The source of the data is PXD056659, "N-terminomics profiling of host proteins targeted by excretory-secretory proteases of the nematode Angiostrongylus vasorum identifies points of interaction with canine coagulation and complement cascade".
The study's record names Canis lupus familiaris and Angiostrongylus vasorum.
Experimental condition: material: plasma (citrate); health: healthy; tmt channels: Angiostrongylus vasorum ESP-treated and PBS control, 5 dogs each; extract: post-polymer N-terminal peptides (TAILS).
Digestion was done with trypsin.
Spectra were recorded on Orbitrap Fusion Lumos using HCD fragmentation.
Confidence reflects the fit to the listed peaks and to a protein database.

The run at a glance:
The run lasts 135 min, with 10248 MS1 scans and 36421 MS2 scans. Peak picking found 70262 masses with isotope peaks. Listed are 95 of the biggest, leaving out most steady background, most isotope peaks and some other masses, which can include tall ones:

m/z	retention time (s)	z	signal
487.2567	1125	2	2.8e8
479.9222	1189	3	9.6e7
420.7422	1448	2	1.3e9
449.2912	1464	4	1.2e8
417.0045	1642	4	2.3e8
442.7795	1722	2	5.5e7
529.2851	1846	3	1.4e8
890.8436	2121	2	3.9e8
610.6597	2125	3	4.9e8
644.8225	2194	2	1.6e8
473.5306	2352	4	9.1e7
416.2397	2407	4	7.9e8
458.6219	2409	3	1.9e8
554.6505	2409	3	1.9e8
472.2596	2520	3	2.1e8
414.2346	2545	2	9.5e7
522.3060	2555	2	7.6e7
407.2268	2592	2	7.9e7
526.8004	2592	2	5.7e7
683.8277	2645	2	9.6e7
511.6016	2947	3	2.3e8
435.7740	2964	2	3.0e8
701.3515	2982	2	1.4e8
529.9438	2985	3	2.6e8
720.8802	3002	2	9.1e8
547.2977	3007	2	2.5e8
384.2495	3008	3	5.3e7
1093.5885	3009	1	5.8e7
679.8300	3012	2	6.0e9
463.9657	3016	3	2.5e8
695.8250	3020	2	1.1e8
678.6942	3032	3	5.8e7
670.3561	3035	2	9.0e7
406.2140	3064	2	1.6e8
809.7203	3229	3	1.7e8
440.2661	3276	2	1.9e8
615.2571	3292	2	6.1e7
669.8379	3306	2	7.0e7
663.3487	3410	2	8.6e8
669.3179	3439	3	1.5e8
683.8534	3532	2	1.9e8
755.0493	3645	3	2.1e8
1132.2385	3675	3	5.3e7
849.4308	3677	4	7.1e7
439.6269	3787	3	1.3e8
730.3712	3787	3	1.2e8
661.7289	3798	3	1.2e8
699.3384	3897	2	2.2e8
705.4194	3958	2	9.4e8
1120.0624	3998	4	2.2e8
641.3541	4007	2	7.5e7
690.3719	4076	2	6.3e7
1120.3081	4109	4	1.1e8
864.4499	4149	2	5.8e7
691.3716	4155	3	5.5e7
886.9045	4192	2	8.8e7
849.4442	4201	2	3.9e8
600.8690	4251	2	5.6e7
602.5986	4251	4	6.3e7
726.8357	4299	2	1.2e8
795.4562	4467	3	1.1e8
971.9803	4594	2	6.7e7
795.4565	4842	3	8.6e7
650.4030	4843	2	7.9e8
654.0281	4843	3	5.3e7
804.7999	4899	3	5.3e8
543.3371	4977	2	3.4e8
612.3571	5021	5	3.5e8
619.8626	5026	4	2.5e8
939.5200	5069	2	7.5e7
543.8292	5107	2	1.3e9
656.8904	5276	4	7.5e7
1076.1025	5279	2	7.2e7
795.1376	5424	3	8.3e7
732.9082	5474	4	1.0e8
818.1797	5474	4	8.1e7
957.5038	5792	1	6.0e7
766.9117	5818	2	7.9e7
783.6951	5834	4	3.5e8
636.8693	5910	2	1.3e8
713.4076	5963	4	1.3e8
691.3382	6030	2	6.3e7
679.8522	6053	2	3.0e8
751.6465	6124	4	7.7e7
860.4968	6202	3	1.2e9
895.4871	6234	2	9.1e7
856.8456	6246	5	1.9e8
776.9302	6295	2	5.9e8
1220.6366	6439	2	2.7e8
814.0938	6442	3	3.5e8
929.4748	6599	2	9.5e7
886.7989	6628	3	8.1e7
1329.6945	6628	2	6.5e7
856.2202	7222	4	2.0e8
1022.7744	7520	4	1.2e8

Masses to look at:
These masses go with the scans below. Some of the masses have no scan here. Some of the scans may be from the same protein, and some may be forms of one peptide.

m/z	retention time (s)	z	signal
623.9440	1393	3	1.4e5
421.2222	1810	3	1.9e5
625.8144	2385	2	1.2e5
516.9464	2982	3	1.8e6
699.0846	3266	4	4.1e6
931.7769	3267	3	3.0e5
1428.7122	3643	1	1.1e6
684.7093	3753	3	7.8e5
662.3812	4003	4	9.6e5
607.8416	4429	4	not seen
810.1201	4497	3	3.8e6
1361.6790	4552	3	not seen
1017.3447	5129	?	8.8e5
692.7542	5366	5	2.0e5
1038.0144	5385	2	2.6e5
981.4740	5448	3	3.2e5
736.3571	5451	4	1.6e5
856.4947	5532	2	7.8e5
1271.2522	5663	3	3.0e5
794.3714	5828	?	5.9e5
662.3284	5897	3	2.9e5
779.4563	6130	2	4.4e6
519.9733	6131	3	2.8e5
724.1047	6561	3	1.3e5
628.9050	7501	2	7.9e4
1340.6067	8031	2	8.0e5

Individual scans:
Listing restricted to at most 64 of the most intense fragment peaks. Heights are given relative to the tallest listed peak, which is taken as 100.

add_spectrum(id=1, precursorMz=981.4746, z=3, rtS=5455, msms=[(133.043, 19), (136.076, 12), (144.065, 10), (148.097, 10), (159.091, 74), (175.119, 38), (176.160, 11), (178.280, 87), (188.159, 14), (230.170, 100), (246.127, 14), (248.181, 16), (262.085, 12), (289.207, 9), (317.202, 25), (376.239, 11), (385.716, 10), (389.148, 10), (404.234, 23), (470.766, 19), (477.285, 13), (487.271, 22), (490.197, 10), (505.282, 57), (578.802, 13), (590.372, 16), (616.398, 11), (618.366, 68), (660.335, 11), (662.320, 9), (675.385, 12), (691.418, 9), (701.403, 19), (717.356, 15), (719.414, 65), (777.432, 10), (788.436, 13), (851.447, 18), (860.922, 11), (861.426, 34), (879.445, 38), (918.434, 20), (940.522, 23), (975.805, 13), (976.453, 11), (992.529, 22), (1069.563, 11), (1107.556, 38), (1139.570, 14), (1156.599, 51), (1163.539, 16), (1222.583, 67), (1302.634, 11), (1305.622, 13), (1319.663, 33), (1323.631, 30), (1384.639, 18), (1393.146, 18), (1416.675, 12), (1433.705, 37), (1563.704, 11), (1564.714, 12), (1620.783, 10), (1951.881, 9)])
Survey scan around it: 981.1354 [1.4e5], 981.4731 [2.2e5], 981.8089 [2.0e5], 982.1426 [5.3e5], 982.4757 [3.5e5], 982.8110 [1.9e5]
Annotation: 230.170 tag ion; 159.091 immonium W; 618.366 b4; 1222.583 b9; 719.414 b5; 505.282 b3; 1156.599 y7; 879.445 b6; 1107.556 b8; 175.119 y1; 1433.705 y9; 861.426 b6-H2O; 1319.663 y8; 1323.631 b10; 317.202 b1; 404.234 b2; 940.522 y5; 487.271 b3-H2O; 992.529 b7; 918.434 y12++; 133.043 immonium C(cam); 470.766 y5++; 701.403 b5-H2O; 1384.639 b19++; 851.447 a6; 590.372 a4; 717.356 y9++; 1139.570 y7-NH3; 975.805 prec-NH3+++; 578.802 y7++; 1305.622 b10-H2O; 477.285 a3; 136.076 immonium Y; 1416.675 y9-NH3; 262.085 int TC(cam); 860.922 y11++; 1302.634 y8-NH3; 376.239 a2; 1069.563 y6; 616.398 y3-NH3; 660.335 y8++; 490.197 int TC(cam)LD; 389.148 int C(cam)LD; 289.207 a1; 691.418 a5
Leading candidate: (tmt)-SSTLTC(cam)LDDTWNYSEFC(cam)TK(tmt)R
Reliability: very high
Source protein: Complement component 4 binding protein alpha (LOC100855476, A0A8C0YYV5, Canis lupus)

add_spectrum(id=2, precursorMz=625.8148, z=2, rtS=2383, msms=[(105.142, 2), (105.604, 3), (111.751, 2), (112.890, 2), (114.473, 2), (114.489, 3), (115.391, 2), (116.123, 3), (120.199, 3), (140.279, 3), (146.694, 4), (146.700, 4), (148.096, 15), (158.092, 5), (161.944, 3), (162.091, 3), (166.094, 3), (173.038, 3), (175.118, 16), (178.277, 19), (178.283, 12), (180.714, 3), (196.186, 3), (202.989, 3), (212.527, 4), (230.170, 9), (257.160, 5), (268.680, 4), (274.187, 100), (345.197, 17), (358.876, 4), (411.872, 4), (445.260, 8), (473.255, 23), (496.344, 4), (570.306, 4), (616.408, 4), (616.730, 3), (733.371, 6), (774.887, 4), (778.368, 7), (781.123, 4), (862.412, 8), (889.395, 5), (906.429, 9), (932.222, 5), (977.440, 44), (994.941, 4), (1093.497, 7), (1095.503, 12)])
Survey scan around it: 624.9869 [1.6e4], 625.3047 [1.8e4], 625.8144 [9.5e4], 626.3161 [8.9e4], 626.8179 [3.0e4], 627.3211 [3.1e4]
Annotation: 274.187 y2; 977.440 b6; 473.255 b2; 345.197 b1; 175.118 y1; 230.170 tag ion; 906.429 y7; 862.412 b5; 445.260 a2; 778.368 y6; 733.371 b4; 158.092 y1-NH3; 889.395 y7-NH3; 257.160 y2-NH3; 570.306 b3
Leading candidate: (tmt)-DQPYEDVR
Reliability: very high
Source protein: glutathione transferase (ACOC_LOCUS12362, A0A0R3Q0C8, Angiostrongylus costaricensis)

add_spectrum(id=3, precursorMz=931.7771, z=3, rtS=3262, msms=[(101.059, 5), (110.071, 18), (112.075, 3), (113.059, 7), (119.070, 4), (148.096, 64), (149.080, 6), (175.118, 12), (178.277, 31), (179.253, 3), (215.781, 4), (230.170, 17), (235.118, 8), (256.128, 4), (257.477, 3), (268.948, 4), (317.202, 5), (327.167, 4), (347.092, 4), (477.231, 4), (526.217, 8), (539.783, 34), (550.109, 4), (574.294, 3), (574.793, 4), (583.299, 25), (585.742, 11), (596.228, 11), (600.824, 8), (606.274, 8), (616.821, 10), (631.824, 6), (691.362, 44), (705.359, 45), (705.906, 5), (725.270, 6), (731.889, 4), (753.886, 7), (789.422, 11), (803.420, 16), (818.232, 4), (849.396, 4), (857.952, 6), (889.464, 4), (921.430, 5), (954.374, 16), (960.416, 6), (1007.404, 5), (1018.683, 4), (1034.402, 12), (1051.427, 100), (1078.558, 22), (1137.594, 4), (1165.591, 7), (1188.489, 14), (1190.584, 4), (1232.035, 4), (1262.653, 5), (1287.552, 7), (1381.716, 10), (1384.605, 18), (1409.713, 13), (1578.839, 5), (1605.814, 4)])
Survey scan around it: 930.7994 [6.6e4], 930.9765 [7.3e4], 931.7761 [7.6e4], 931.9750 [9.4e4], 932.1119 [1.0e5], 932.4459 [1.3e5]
Annotation: 1051.427 y9; 705.359 b8++; 539.783 b5++; 583.299 b6++; 1078.558 b5; 110.071 immonium H; 1384.605 y12; 230.170 tag ion; 954.374 y8; 803.420 b10++; 1188.489 y10; 1409.713 b8; 1034.402 y9-NH3; 175.118 y1; 596.228 y4; 585.742 y10-H2O++; 1381.716 a8; 235.118 int HP; 606.274 b3; 526.217 y9++; 1287.552 y11; 753.886 b9++; 1165.591 b6; 725.270 y5; 631.824 b7++; 317.202 b1; 1262.653 b7; 477.231 b2; 1137.594 a6; 256.128 int PGT; 574.793 b6-H2O++ M+1; 327.167 int PGTA; 574.294 b6-H2O++
Leading candidate: (tmt)-SC(cam)EK(tmt)DSPFPVHPGTAEC(cam)C(cam)TR
Reliability: very high
Source protein: Vitamin D-binding protein (GC, A0A8P0TJY2, Canis lupus)

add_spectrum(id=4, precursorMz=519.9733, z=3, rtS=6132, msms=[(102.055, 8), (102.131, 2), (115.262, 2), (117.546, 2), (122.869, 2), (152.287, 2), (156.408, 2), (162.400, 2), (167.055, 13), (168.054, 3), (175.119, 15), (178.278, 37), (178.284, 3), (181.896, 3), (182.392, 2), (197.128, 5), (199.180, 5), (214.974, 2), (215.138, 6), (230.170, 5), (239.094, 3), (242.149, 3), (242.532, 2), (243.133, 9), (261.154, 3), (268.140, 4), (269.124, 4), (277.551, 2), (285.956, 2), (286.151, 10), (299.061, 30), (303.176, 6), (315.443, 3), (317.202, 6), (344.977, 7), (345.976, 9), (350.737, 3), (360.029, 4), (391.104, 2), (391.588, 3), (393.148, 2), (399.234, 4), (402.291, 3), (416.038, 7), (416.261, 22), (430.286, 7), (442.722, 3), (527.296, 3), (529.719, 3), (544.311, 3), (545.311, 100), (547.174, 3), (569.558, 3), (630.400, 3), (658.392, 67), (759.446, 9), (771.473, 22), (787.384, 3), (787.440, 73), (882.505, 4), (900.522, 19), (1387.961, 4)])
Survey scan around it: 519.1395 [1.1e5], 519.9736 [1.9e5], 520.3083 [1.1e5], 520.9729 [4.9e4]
Annotation: 545.311 b3; 787.440 b5; 658.392 b4; 416.261 y3; 771.473 y6; 900.522 b6; 175.119 y1; 286.151 y2-NH3; 759.446 a5; 243.133 int IE; 102.055 immonium E; 430.286 b2; 303.176 y2; 215.138 int IE-CO; 317.202 b1; 230.170 tag ion; 399.234 y3-NH3; 882.505 b6-H2O; 242.149 int LQ; 630.400 a4; 527.296 y4-H2O; 402.291 a2
Leading candidate: (tmt)-SLDIELLELQR
Reliability: very high
Source protein: Complement component 4 binding protein alpha (LOC100855476, A0A8C0YYV5, Canis lupus)

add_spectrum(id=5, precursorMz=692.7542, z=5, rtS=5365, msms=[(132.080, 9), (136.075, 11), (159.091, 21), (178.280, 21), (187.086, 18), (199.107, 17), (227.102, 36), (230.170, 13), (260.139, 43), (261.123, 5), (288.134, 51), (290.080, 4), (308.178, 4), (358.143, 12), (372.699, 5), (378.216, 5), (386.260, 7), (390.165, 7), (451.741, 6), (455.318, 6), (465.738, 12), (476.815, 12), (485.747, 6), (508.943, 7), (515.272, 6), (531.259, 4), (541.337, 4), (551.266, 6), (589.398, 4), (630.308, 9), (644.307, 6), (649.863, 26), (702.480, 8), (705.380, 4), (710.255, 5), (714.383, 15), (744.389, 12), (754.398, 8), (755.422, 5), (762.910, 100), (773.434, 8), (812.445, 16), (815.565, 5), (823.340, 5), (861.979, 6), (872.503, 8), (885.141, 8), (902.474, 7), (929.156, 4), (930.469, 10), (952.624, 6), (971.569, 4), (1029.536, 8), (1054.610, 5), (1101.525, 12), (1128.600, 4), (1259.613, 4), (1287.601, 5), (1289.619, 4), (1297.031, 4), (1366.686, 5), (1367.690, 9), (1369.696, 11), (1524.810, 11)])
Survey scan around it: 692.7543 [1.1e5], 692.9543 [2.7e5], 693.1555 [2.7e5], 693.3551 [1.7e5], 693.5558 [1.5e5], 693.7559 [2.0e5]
Annotation: 762.910 y11++; 288.134 b2; 260.139 a2; 227.102 int PE; 649.863 y9++; 159.091 immonium W; 199.107 int PE-CO; 812.445 y12++; 714.383 y10++; 230.170 tag ion; 476.815 y6++; 358.143 int PEM; 744.389 int PK(tmt)C(cam)E; 1524.810 y11; 136.075 immonium Y; 930.469 int PK(tmt)C(cam)EW; 754.398 y11-NH3++; 702.480 y4; 1029.536 int PK(tmt)C(cam)EWV; 390.165 int YPE; 508.943 y11+++; 952.624 y6; 861.979 y13++; 455.318 int PK(tmt); 815.565 y5; 710.255 int PEGC(cam)EH; 261.123 int YP; 589.398 y3; 705.380 y10-H2O++; 541.337 y7++; 290.080 int C(cam)E
Leading candidate: TWYPEMPK(tmt)C(cam)EWVVPEGC(cam)EHILK(tmt)GR
Reliability: high
Source protein: Complement component 4 binding protein alpha (LOC100855476, A0A8C0YYV5, Canis lupus)

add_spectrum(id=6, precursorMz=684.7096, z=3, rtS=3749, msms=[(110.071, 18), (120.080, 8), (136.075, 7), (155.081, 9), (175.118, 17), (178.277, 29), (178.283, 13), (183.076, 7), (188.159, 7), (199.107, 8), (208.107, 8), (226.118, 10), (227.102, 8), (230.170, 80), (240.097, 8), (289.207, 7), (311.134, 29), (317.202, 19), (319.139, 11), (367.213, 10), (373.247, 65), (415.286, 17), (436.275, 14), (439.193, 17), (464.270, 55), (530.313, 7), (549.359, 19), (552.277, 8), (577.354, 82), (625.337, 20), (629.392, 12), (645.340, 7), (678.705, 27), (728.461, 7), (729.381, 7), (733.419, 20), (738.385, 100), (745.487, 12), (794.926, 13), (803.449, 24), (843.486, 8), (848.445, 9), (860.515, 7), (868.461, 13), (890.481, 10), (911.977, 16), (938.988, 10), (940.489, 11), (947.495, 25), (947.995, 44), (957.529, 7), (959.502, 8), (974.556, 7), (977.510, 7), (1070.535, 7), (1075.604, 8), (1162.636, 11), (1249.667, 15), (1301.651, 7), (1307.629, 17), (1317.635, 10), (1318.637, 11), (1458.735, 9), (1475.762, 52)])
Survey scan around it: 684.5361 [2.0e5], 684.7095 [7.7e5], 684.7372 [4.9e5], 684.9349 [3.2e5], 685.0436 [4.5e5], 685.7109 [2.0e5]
Annotation: 738.385 y11++; 577.354 b3; 230.170 tag ion; 373.247 y4++; 464.270 b2; 1475.762 y11; 678.705 prec-H2O+++; 803.449 b5; 625.337 y9++; 317.202 b1; 549.359 a3; 175.118 y1; 1307.629 b10; 1249.667 y9; 436.275 a2; 794.926 y12++; 868.461 y13++; 745.487 y4; 629.392 y3-NH3; 1162.636 y8; 890.481 b6; 1458.735 y11-NH3; 199.107 int PE-CO; 959.502 b7-H2O; 843.486 y5-NH3; 1075.604 y7; 120.080 immonium F; 227.102 int PE; 977.510 b7; 974.556 y6; 957.529 y6-NH3; 728.461 y4-NH3; 289.207 a1; 729.381 y11-H2O++; 860.515 y5
Leading candidate: (tmt)-SFLPESSTNDVNK(tmt)R
Reliability: very high
Source protein: Plasma kallikrein (KLKB1, A0A8C0NP43, Canis lupus)

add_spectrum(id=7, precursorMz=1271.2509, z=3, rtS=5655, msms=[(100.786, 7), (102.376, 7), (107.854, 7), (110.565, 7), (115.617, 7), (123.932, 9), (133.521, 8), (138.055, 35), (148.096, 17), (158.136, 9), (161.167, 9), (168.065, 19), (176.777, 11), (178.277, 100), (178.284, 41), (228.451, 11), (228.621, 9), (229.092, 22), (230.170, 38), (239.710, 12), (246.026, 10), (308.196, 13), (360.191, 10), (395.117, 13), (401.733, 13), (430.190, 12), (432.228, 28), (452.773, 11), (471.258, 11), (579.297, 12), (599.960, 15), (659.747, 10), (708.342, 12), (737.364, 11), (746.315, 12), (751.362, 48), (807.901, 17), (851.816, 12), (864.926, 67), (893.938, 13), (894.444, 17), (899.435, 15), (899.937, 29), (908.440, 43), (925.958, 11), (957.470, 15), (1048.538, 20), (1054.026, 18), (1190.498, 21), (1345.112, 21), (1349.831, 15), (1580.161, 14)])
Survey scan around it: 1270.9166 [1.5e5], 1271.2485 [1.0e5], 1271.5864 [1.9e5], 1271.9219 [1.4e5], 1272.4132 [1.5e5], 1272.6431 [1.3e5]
Annotation: 864.926 b11++; 751.362 b9++; 908.440 b12++; 230.170 tag ion; 899.937 b12-H2O++ M+1; 432.228 b2; 807.901 b10++; 899.435 b12-H2O++; 308.196 int PPI; 579.297 b3; 430.190 y4-NH3; 746.315 int PPIYC(cam)D; 471.258 int PPIY; 737.364 b5
Leading candidate: (tmt)-SDFASK(tmt)C(cam)C(cam)SINSPPIYC(cam)DSEIDVEMNNTV selected as M+1
Reliability: high
Source protein: Vitamin D-binding protein (GC, A0A8P0TJY2, Canis lupus)

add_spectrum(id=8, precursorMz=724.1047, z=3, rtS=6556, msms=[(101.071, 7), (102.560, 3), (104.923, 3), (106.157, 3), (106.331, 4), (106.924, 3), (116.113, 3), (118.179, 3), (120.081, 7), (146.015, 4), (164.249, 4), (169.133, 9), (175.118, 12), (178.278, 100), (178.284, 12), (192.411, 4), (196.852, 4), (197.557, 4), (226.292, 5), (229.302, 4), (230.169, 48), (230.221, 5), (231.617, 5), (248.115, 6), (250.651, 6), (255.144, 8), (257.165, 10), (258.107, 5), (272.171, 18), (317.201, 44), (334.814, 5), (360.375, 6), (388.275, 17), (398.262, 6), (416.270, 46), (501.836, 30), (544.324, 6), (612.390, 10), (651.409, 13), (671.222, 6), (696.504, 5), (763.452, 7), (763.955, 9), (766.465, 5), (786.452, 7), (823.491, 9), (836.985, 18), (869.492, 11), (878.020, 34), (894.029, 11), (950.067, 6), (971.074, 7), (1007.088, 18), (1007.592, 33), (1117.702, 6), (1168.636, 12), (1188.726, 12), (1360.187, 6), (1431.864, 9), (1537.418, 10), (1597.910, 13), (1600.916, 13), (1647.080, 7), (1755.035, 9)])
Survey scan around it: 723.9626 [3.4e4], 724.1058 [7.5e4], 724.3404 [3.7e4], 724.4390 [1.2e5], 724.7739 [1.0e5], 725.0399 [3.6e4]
Annotation: 230.169 tag ion; 416.270 b2; 317.201 b1; 878.020 y13++; 501.836 y6++; 836.985 b11++; 272.171 y2; 388.275 a2; 651.409 y9++; 1188.726 y8; 1168.636 b9; 175.118 y1; 869.492 b6; 612.390 b4; 1755.035 y13; 763.955 b10++ M+1; 255.144 y2-NH3; 101.071 immonium Q; 120.081 immonium F; 763.452 b10++; 950.067 b13++; 544.324 int ADK(tmt); 398.262 b2-H2O; 258.107 int QE
Leading candidate: (tmt)-SVPVQELADK(tmt)FIIPR
Reliability: very high
Source protein: Apolipoprotein B (APOB, A0A8I3S4D1, Canis lupus)

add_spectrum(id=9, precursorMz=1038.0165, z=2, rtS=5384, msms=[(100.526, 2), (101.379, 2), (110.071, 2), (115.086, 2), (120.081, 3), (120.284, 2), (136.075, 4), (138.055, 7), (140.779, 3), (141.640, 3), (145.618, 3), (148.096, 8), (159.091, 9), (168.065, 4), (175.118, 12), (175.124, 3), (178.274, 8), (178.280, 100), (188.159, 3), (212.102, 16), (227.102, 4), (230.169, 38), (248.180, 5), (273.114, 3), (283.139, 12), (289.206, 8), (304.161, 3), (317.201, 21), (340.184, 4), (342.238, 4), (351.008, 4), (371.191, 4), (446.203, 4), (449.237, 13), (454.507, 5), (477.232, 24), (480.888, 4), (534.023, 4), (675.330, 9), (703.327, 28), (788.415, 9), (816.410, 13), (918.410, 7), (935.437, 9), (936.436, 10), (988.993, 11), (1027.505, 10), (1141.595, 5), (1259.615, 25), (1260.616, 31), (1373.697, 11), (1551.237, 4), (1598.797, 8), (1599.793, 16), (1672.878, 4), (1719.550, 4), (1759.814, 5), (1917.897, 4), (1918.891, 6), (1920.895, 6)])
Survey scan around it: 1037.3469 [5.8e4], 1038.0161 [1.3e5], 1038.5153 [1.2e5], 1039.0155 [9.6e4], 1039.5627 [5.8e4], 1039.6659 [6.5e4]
Annotation: 230.169 tag ion; 1260.616 y10 M+1; 703.327 b4; 1259.615 y10; 477.232 b2; 317.201 b1; 449.237 a2; 816.410 b5; 175.118 y1; 283.139 int PNA; 936.436 y7 M+1; 1027.505 b7; 159.091 immonium W; 675.330 a4; 935.437 y7; 788.415 a5; 289.206 a1; 1598.797 y13; 918.410 y7-NH3; 340.184 int PEL; 446.203 int PNAY; 136.075 immonium Y; 304.161 y2
Leading candidate: (tmt)-SC(cam)PELPNIPNAYWER
Reliability: very high
Source protein: Complement component 4 binding protein alpha (LOC100855476, A0A8C0YYV5, Canis lupus)

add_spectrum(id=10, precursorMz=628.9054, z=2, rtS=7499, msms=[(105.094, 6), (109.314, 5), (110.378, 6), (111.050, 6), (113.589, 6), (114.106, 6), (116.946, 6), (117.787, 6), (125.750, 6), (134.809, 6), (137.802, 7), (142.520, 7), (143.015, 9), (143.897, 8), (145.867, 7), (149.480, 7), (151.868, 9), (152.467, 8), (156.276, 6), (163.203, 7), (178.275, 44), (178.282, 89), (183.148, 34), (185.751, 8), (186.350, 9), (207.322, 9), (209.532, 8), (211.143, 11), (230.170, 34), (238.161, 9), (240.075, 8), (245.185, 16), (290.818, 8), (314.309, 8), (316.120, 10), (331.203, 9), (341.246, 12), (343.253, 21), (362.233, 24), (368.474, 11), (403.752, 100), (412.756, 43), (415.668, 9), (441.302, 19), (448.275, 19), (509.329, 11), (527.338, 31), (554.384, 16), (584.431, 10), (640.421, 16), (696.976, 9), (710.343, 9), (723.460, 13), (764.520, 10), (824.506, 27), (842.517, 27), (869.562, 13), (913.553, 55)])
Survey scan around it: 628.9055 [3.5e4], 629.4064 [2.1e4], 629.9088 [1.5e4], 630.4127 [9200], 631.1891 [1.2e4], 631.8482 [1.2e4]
Annotation: 913.553 b7; 230.170 tag ion; 527.338 b3; 824.506 b6-H2O; 842.517 b6; 343.253 b1; 245.185 y2; 640.421 b4; 723.460 b5-H2O; 509.329 b3-H2O
Leading candidate: (tmt)-IPSLTTAVLL
Reliability: very high
Source protein: Hepatocyte growth factor activator serine proteases (HGFAC, Q6QNF4, Canis lupus)

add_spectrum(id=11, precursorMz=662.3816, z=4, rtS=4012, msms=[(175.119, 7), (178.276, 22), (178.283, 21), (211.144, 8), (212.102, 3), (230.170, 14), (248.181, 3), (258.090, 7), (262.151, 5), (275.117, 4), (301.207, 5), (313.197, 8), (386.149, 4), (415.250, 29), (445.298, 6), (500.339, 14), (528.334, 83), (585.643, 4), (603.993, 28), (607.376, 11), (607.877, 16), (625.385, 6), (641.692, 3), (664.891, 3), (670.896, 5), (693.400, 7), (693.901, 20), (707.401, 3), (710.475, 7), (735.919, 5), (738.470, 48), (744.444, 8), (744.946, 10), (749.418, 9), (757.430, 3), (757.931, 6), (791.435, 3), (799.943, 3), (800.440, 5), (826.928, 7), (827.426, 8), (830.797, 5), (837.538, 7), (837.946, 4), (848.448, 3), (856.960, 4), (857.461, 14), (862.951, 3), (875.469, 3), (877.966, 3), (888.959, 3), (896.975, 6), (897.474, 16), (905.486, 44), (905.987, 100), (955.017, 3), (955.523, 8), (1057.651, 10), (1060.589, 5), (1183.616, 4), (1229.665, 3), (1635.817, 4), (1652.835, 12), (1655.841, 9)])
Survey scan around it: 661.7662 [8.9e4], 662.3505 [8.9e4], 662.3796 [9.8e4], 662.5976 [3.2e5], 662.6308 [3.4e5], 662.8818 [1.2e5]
Annotation: 528.334 b3; 738.470 b5; 905.486 y10++; 415.250 b2; 603.993 y10+++; 230.170 tag ion; 500.339 a3; 607.376 b4-H2O; 211.144 int IP; 710.475 a5; 175.119 y1; 837.538 b6; 625.385 b4; 896.975 y10-NH3++; 800.440 y8++ M+1; 670.896 y6++; 301.207 b1; 856.960 y9++; 799.943 y8++; 848.448 y9-NH3++; 955.017 y11++; 212.102 int PN
Leading candidate: (tmt)-ANIPLVPNEEC(cam)QK(tmt)K(tmt)YR
Reliability: very high
Source protein: Plasma kallikrein (KLKB1, A0A8C0NP43, Canis lupus)

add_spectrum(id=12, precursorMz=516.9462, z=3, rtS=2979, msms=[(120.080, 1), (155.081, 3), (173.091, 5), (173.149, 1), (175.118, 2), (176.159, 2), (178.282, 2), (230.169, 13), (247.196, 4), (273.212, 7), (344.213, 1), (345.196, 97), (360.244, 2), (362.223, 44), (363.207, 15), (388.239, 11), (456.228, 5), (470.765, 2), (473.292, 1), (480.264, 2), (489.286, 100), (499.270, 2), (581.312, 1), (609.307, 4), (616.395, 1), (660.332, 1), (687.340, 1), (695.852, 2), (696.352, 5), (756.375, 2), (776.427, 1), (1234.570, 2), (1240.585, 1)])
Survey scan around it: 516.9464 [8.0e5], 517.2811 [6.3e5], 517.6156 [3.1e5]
Annotation: 230.169 tag ion; 609.307 b3; 175.118 y1; 756.375 b4; 480.264 b2; 470.765 y5++; 120.080 immonium F; 616.395 y3-NH3; 776.427 y4-NH3; 581.312 a3
Leading candidate: (tmt)-YSEFC(cam)TK(tmt)R
Reliability: moderate
Source protein: Complement component 4 binding protein alpha (LOC100855476, A0A8C0YYV5, Canis lupus), if the peptide is right

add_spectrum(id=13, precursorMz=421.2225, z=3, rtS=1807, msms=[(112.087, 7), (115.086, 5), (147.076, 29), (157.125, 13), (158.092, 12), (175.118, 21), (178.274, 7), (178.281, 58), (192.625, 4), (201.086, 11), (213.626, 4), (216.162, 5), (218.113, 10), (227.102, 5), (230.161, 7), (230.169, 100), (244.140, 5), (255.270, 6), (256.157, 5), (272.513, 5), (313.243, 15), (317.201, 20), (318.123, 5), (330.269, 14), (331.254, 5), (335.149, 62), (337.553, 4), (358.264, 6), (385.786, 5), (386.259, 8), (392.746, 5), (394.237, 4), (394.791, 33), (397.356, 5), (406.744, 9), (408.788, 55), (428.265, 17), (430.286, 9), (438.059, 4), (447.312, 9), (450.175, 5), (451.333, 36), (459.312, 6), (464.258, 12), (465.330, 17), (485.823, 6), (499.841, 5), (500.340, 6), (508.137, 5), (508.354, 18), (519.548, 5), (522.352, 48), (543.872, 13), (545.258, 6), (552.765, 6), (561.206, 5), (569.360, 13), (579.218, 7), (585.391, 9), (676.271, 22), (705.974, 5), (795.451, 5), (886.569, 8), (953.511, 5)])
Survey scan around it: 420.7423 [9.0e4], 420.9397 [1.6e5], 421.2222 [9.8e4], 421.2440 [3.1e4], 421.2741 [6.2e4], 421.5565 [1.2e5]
Annotation: 230.169 tag ion; 335.149 y2; 676.271 y5; 175.118 y1; 317.201 b1; 569.360 b3-NH3; 464.258 b6++; 158.092 y1-NH3; 430.286 b2; 406.744 b5++; 579.218 y4; 112.087 immonium R-NH3; 450.175 y3; 318.123 y2-NH3; 561.206 y4-H2O; 795.451 b5-NH3
Leading candidate: (tmt)-SLRPEDC(cam)R
Reliability: very high
Source protein: Plasma kallikrein (KLKB1, A0A8C0NP43, Canis lupus)

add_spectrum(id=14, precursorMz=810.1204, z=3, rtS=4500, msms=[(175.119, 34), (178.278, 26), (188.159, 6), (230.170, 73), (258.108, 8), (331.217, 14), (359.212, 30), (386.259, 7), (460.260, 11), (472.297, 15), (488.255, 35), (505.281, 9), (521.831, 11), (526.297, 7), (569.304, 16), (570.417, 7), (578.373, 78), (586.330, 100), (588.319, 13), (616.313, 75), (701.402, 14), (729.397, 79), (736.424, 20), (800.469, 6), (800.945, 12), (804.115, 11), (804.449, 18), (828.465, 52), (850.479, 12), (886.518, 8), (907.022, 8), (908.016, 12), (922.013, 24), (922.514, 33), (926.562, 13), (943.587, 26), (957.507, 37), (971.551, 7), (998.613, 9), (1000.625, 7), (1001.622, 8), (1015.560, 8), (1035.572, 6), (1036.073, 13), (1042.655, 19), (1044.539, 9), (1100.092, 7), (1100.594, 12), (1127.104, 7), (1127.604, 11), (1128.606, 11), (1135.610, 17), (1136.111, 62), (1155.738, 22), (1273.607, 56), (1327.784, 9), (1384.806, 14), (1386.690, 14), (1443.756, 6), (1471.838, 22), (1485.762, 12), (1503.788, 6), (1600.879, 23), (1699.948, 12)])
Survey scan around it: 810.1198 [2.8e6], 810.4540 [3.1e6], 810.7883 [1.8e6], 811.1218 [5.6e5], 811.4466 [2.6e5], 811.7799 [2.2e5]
Annotation: 578.373 y9++; 230.170 tag ion; 1273.607 b10; 175.119 y1; 922.514 b13++ M+1; 359.212 b1; 943.587 y7; 922.013 b13++; 1155.738 y9; 1042.655 y8; 804.449 prec-NH3+++; 472.297 y7++; 1386.690 b11; 331.217 a1; 926.562 y7-NH3; 1036.073 y18++ M+1; 1485.762 b12; 521.831 y8++; 804.115 prec-H2O+++; 570.417 int LVK(tmt); 1035.572 y18++
Leading candidate: (tmt)-EVQQ(deam)VESGGELVK(tmt)PGGSLR
Reliability: moderate
Not ruled out: (tmt)-EVQ(deam)QVESGGELVK(tmt)PGGSLR [very low]
These differ only in where the modification sits.
Source protein: a variant or close relative of Ig-like domain-containing protein (A0A8I3NT93, Canis lupus), if the peptide is right

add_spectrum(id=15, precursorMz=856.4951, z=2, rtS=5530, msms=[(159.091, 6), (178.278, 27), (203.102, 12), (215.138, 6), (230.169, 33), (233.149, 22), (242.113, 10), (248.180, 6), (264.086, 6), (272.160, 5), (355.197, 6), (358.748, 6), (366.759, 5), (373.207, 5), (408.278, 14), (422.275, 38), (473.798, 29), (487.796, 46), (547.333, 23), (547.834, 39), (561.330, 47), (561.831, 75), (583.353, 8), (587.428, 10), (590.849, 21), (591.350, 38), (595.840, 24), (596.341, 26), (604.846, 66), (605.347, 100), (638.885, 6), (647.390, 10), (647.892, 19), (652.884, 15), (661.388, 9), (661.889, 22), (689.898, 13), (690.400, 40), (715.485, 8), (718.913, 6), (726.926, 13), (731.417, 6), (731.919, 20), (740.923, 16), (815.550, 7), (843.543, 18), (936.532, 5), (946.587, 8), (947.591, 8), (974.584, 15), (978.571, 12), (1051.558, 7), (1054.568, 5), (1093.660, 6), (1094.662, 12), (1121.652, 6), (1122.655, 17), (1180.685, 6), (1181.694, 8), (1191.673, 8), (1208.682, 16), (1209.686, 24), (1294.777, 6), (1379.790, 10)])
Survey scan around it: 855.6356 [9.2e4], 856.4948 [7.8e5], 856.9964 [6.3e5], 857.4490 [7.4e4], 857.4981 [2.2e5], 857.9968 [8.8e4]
Annotation: 604.846 b6++; 561.330 b5++; 230.169 tag ion; 596.341 b6-H2O++ M+1; 595.840 b6-H2O++; 1209.686 b6 M+1; 233.149 y2; 843.543 b3; 1208.682 b6; 974.584 b4; 689.898 b8++; 587.428 b1; 661.388 b7++; 1181.694 a6 M+1; 947.591 a4 M+1; 715.485 b2; 946.587 a4; 815.550 a3; 215.138 y2-H2O; 1093.660 a5; 1180.685 a6; 1121.652 b5; 731.417 b9-H2O++; 272.160 int IGT; 373.207 y4-H2O
Leading candidate: (tmt)-K(tmt)QQMFSIGTTL
Reliability: very high
Source protein: Complement component 4 binding protein alpha (LOC100855476, A0A8C0YYV5, Canis lupus)

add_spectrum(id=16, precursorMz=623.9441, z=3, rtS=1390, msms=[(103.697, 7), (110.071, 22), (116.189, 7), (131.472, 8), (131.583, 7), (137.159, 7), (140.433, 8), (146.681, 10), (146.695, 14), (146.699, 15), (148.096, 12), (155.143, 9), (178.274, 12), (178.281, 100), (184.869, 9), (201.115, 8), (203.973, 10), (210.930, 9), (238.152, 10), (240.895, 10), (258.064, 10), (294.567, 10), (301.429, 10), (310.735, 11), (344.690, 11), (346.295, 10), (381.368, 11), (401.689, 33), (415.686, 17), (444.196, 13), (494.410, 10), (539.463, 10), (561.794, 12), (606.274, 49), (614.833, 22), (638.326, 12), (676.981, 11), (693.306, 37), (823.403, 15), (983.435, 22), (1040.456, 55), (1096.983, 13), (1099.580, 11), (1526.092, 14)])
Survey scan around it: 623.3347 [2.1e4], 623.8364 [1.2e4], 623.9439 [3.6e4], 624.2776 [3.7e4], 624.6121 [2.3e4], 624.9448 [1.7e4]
Annotation: 1040.456 y9; 606.274 b3; 693.306 b4; 983.435 y8; 110.071 immonium H; 415.686 b5++; 823.403 y7; 444.196 b6++; 638.326 y5
Leading candidate: (tmt)-TC(cam)DSHGC(cam)GQYTAQR
Reliability: high
Source protein: Leukocyte cell-derived chemotaxin-2 (LECT2, A0A8C0MJ34, Canis lupus)

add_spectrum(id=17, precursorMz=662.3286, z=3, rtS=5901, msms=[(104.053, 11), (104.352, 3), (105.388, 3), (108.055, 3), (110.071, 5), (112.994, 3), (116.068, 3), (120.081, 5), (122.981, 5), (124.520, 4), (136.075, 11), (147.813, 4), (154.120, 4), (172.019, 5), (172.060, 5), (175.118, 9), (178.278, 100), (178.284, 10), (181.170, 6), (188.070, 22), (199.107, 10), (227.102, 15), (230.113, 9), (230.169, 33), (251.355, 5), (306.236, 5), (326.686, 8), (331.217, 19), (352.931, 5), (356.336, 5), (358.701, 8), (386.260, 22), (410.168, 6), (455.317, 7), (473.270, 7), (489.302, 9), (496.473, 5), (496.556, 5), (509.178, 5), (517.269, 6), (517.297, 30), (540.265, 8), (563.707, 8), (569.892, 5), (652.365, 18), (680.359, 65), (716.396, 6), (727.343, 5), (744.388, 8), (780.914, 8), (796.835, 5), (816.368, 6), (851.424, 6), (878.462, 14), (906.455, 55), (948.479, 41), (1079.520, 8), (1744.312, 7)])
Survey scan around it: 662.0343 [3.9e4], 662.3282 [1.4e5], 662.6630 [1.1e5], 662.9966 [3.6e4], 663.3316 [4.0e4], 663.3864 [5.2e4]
Annotation: 680.359 b3; 906.455 b5; 948.479 y5; 230.169 tag ion; 517.297 b2; 331.217 b1; 652.365 a3; 878.462 a5; 104.053 immonium M; 136.075 immonium Y; 489.302 a2; 744.388 int PK(tmt)C(cam)E; 1079.520 y6; 540.265 y6++; 851.424 y4
Leading candidate: (tmt)-TWYPEMPK(tmt)C(cam)EW
Reliability: very high
Source protein: Complement component 4 binding protein alpha (LOC100855476, A0A8C0YYV5, Canis lupus)

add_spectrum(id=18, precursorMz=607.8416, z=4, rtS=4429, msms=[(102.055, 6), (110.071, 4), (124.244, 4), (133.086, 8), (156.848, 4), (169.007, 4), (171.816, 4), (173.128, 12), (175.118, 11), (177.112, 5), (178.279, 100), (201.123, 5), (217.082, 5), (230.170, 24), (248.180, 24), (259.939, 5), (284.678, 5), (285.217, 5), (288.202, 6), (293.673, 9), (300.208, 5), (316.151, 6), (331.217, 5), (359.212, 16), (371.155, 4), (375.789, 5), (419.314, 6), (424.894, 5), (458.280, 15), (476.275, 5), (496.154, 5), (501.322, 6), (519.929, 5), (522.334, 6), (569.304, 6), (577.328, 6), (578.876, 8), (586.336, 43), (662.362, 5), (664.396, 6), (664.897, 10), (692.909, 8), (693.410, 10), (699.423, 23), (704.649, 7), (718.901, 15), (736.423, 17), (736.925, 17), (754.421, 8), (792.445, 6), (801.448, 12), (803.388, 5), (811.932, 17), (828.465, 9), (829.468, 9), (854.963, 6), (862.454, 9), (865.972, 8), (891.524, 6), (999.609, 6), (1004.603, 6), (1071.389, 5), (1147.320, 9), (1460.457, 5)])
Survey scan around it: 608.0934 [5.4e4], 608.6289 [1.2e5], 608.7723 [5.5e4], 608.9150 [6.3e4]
Annotation: 586.336 b3; 230.170 tag ion; 359.212 b1; 458.280 b2; 175.118 y1; 102.055 immonium E; 288.202 y2; 331.217 a1
Leading candidate: (tmt)-EVQQ(deam)VESGGELVK(tmt)PGGSLR
Reliability: low
Source protein: a variant or close relative of Ig-like domain-containing protein (A0A8I3NT93, Canis lupus), if the peptide is right

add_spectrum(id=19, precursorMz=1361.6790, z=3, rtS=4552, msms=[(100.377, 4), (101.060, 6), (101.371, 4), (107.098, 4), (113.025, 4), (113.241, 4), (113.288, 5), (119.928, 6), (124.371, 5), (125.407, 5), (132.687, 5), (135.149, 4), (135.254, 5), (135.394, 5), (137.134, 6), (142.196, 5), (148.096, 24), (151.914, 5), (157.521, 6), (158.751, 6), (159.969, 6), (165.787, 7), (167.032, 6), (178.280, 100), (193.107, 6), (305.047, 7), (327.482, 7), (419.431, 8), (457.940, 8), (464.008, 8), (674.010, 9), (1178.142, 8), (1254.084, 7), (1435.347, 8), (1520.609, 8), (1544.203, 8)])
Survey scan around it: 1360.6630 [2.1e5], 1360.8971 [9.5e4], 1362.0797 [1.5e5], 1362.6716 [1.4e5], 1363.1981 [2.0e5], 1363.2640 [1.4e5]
Annotation: none
Leading candidate: unknown

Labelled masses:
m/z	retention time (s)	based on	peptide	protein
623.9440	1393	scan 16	(tmt)-TC(cam)DSHGC(cam)GQYTAQR	LECT2
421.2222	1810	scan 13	(tmt)-SLRPEDC(cam)R	KLKB1
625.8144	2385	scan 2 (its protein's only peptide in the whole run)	(tmt)-DQPYEDVR	glutathione transferase (A0A0R3Q0C8) (rests on one peptide)
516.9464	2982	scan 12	(tmt)-YSEFC(cam)TK(tmt)R (uncertain)	Complement component 4 binding protein alpha (A0A8C0YYV5), if the peptide is right
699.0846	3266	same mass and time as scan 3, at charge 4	(tmt)-SC(cam)EK(tmt)DSPFPVHPGTAEC(cam)C(cam)TR	Vitamin D-binding protein (A0A8P0TJY2)
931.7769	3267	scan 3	(tmt)-SC(cam)EK(tmt)DSPFPVHPGTAEC(cam)C(cam)TR	Vitamin D-binding protein (A0A8P0TJY2)
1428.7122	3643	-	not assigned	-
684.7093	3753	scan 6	(tmt)-SFLPESSTNDVNK(tmt)R	KLKB1
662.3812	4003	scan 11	(tmt)-ANIPLVPNEEC(cam)QK(tmt)K(tmt)YR	KLKB1
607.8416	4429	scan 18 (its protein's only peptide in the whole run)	(tmt)-EVQQ(deam)VESGGELVK(tmt)PGGSLR (only a guess)	a variant or close relative of Ig-like domain-containing protein (A0A8I3NT93), if the peptide is right (rests on one peptide)
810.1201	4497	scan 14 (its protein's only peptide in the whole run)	(tmt)-EVQQ(deam)VESGGELVK(tmt)PGGSLR (uncertain)	a variant or close relative of Ig-like domain-containing protein (A0A8I3NT93), if the peptide is right (rests on one peptide)
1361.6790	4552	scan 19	not assigned	-
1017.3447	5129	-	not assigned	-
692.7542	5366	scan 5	TWYPEMPK(tmt)C(cam)EWVVPEGC(cam)EHILK(tmt)GR	Complement component 4 binding protein alpha (A0A8C0YYV5)
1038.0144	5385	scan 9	(tmt)-SC(cam)PELPNIPNAYWER	Complement component 4 binding protein alpha (A0A8C0YYV5)
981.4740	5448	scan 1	(tmt)-SSTLTC(cam)LDDTWNYSEFC(cam)TK(tmt)R	Complement component 4 binding protein alpha (A0A8C0YYV5)
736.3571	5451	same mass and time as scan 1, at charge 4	(tmt)-SSTLTC(cam)LDDTWNYSEFC(cam)TK(tmt)R	Complement component 4 binding protein alpha (A0A8C0YYV5)
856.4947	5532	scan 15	(tmt)-K(tmt)QQMFSIGTTL	Complement component 4 binding protein alpha (A0A8C0YYV5)
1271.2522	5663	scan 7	(tmt)-SDFASK(tmt)C(cam)C(cam)SINSPPIYC(cam)DSEIDVEMNNTV selected as M+1	Vitamin D-binding protein (A0A8P0TJY2)
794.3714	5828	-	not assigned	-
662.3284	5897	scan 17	(tmt)-TWYPEMPK(tmt)C(cam)EW	Complement component 4 binding protein alpha (A0A8C0YYV5)
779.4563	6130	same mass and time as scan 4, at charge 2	(tmt)-SLDIELLELQR	Complement component 4 binding protein alpha (A0A8C0YYV5)
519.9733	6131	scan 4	(tmt)-SLDIELLELQR	Complement component 4 binding protein alpha (A0A8C0YYV5)
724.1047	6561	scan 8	(tmt)-SVPVQELADK(tmt)FIIPR	APOB
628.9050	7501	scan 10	(tmt)-IPSLTTAVLL	HGFAC
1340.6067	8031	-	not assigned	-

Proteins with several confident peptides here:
- Scans 1, 4, 5, 9, 15 and 17: 6 peptides of Complement component 4 binding protein alpha (LOC100855476, A0A8C0YYV5, Canis lupus). These scans cover residues 98-117, 305-319, 327-337, 539-562 and 584-594 of its 606 residues. Scan 12 may belong here too.
- Scans 3 and 7: 2 peptides of Vitamin D-binding protein (GC, A0A8P0TJY2, Canis lupus). These scans cover residues 112-131 and 463-491 of its 491 residues.
- Scans 6, 11 and 13: 3 peptides of Plasma kallikrein (KLKB1, A0A8C0NP43, Canis lupus). These scans cover residues 510-523, 783-790 and 988-1003 of its 1085 residues.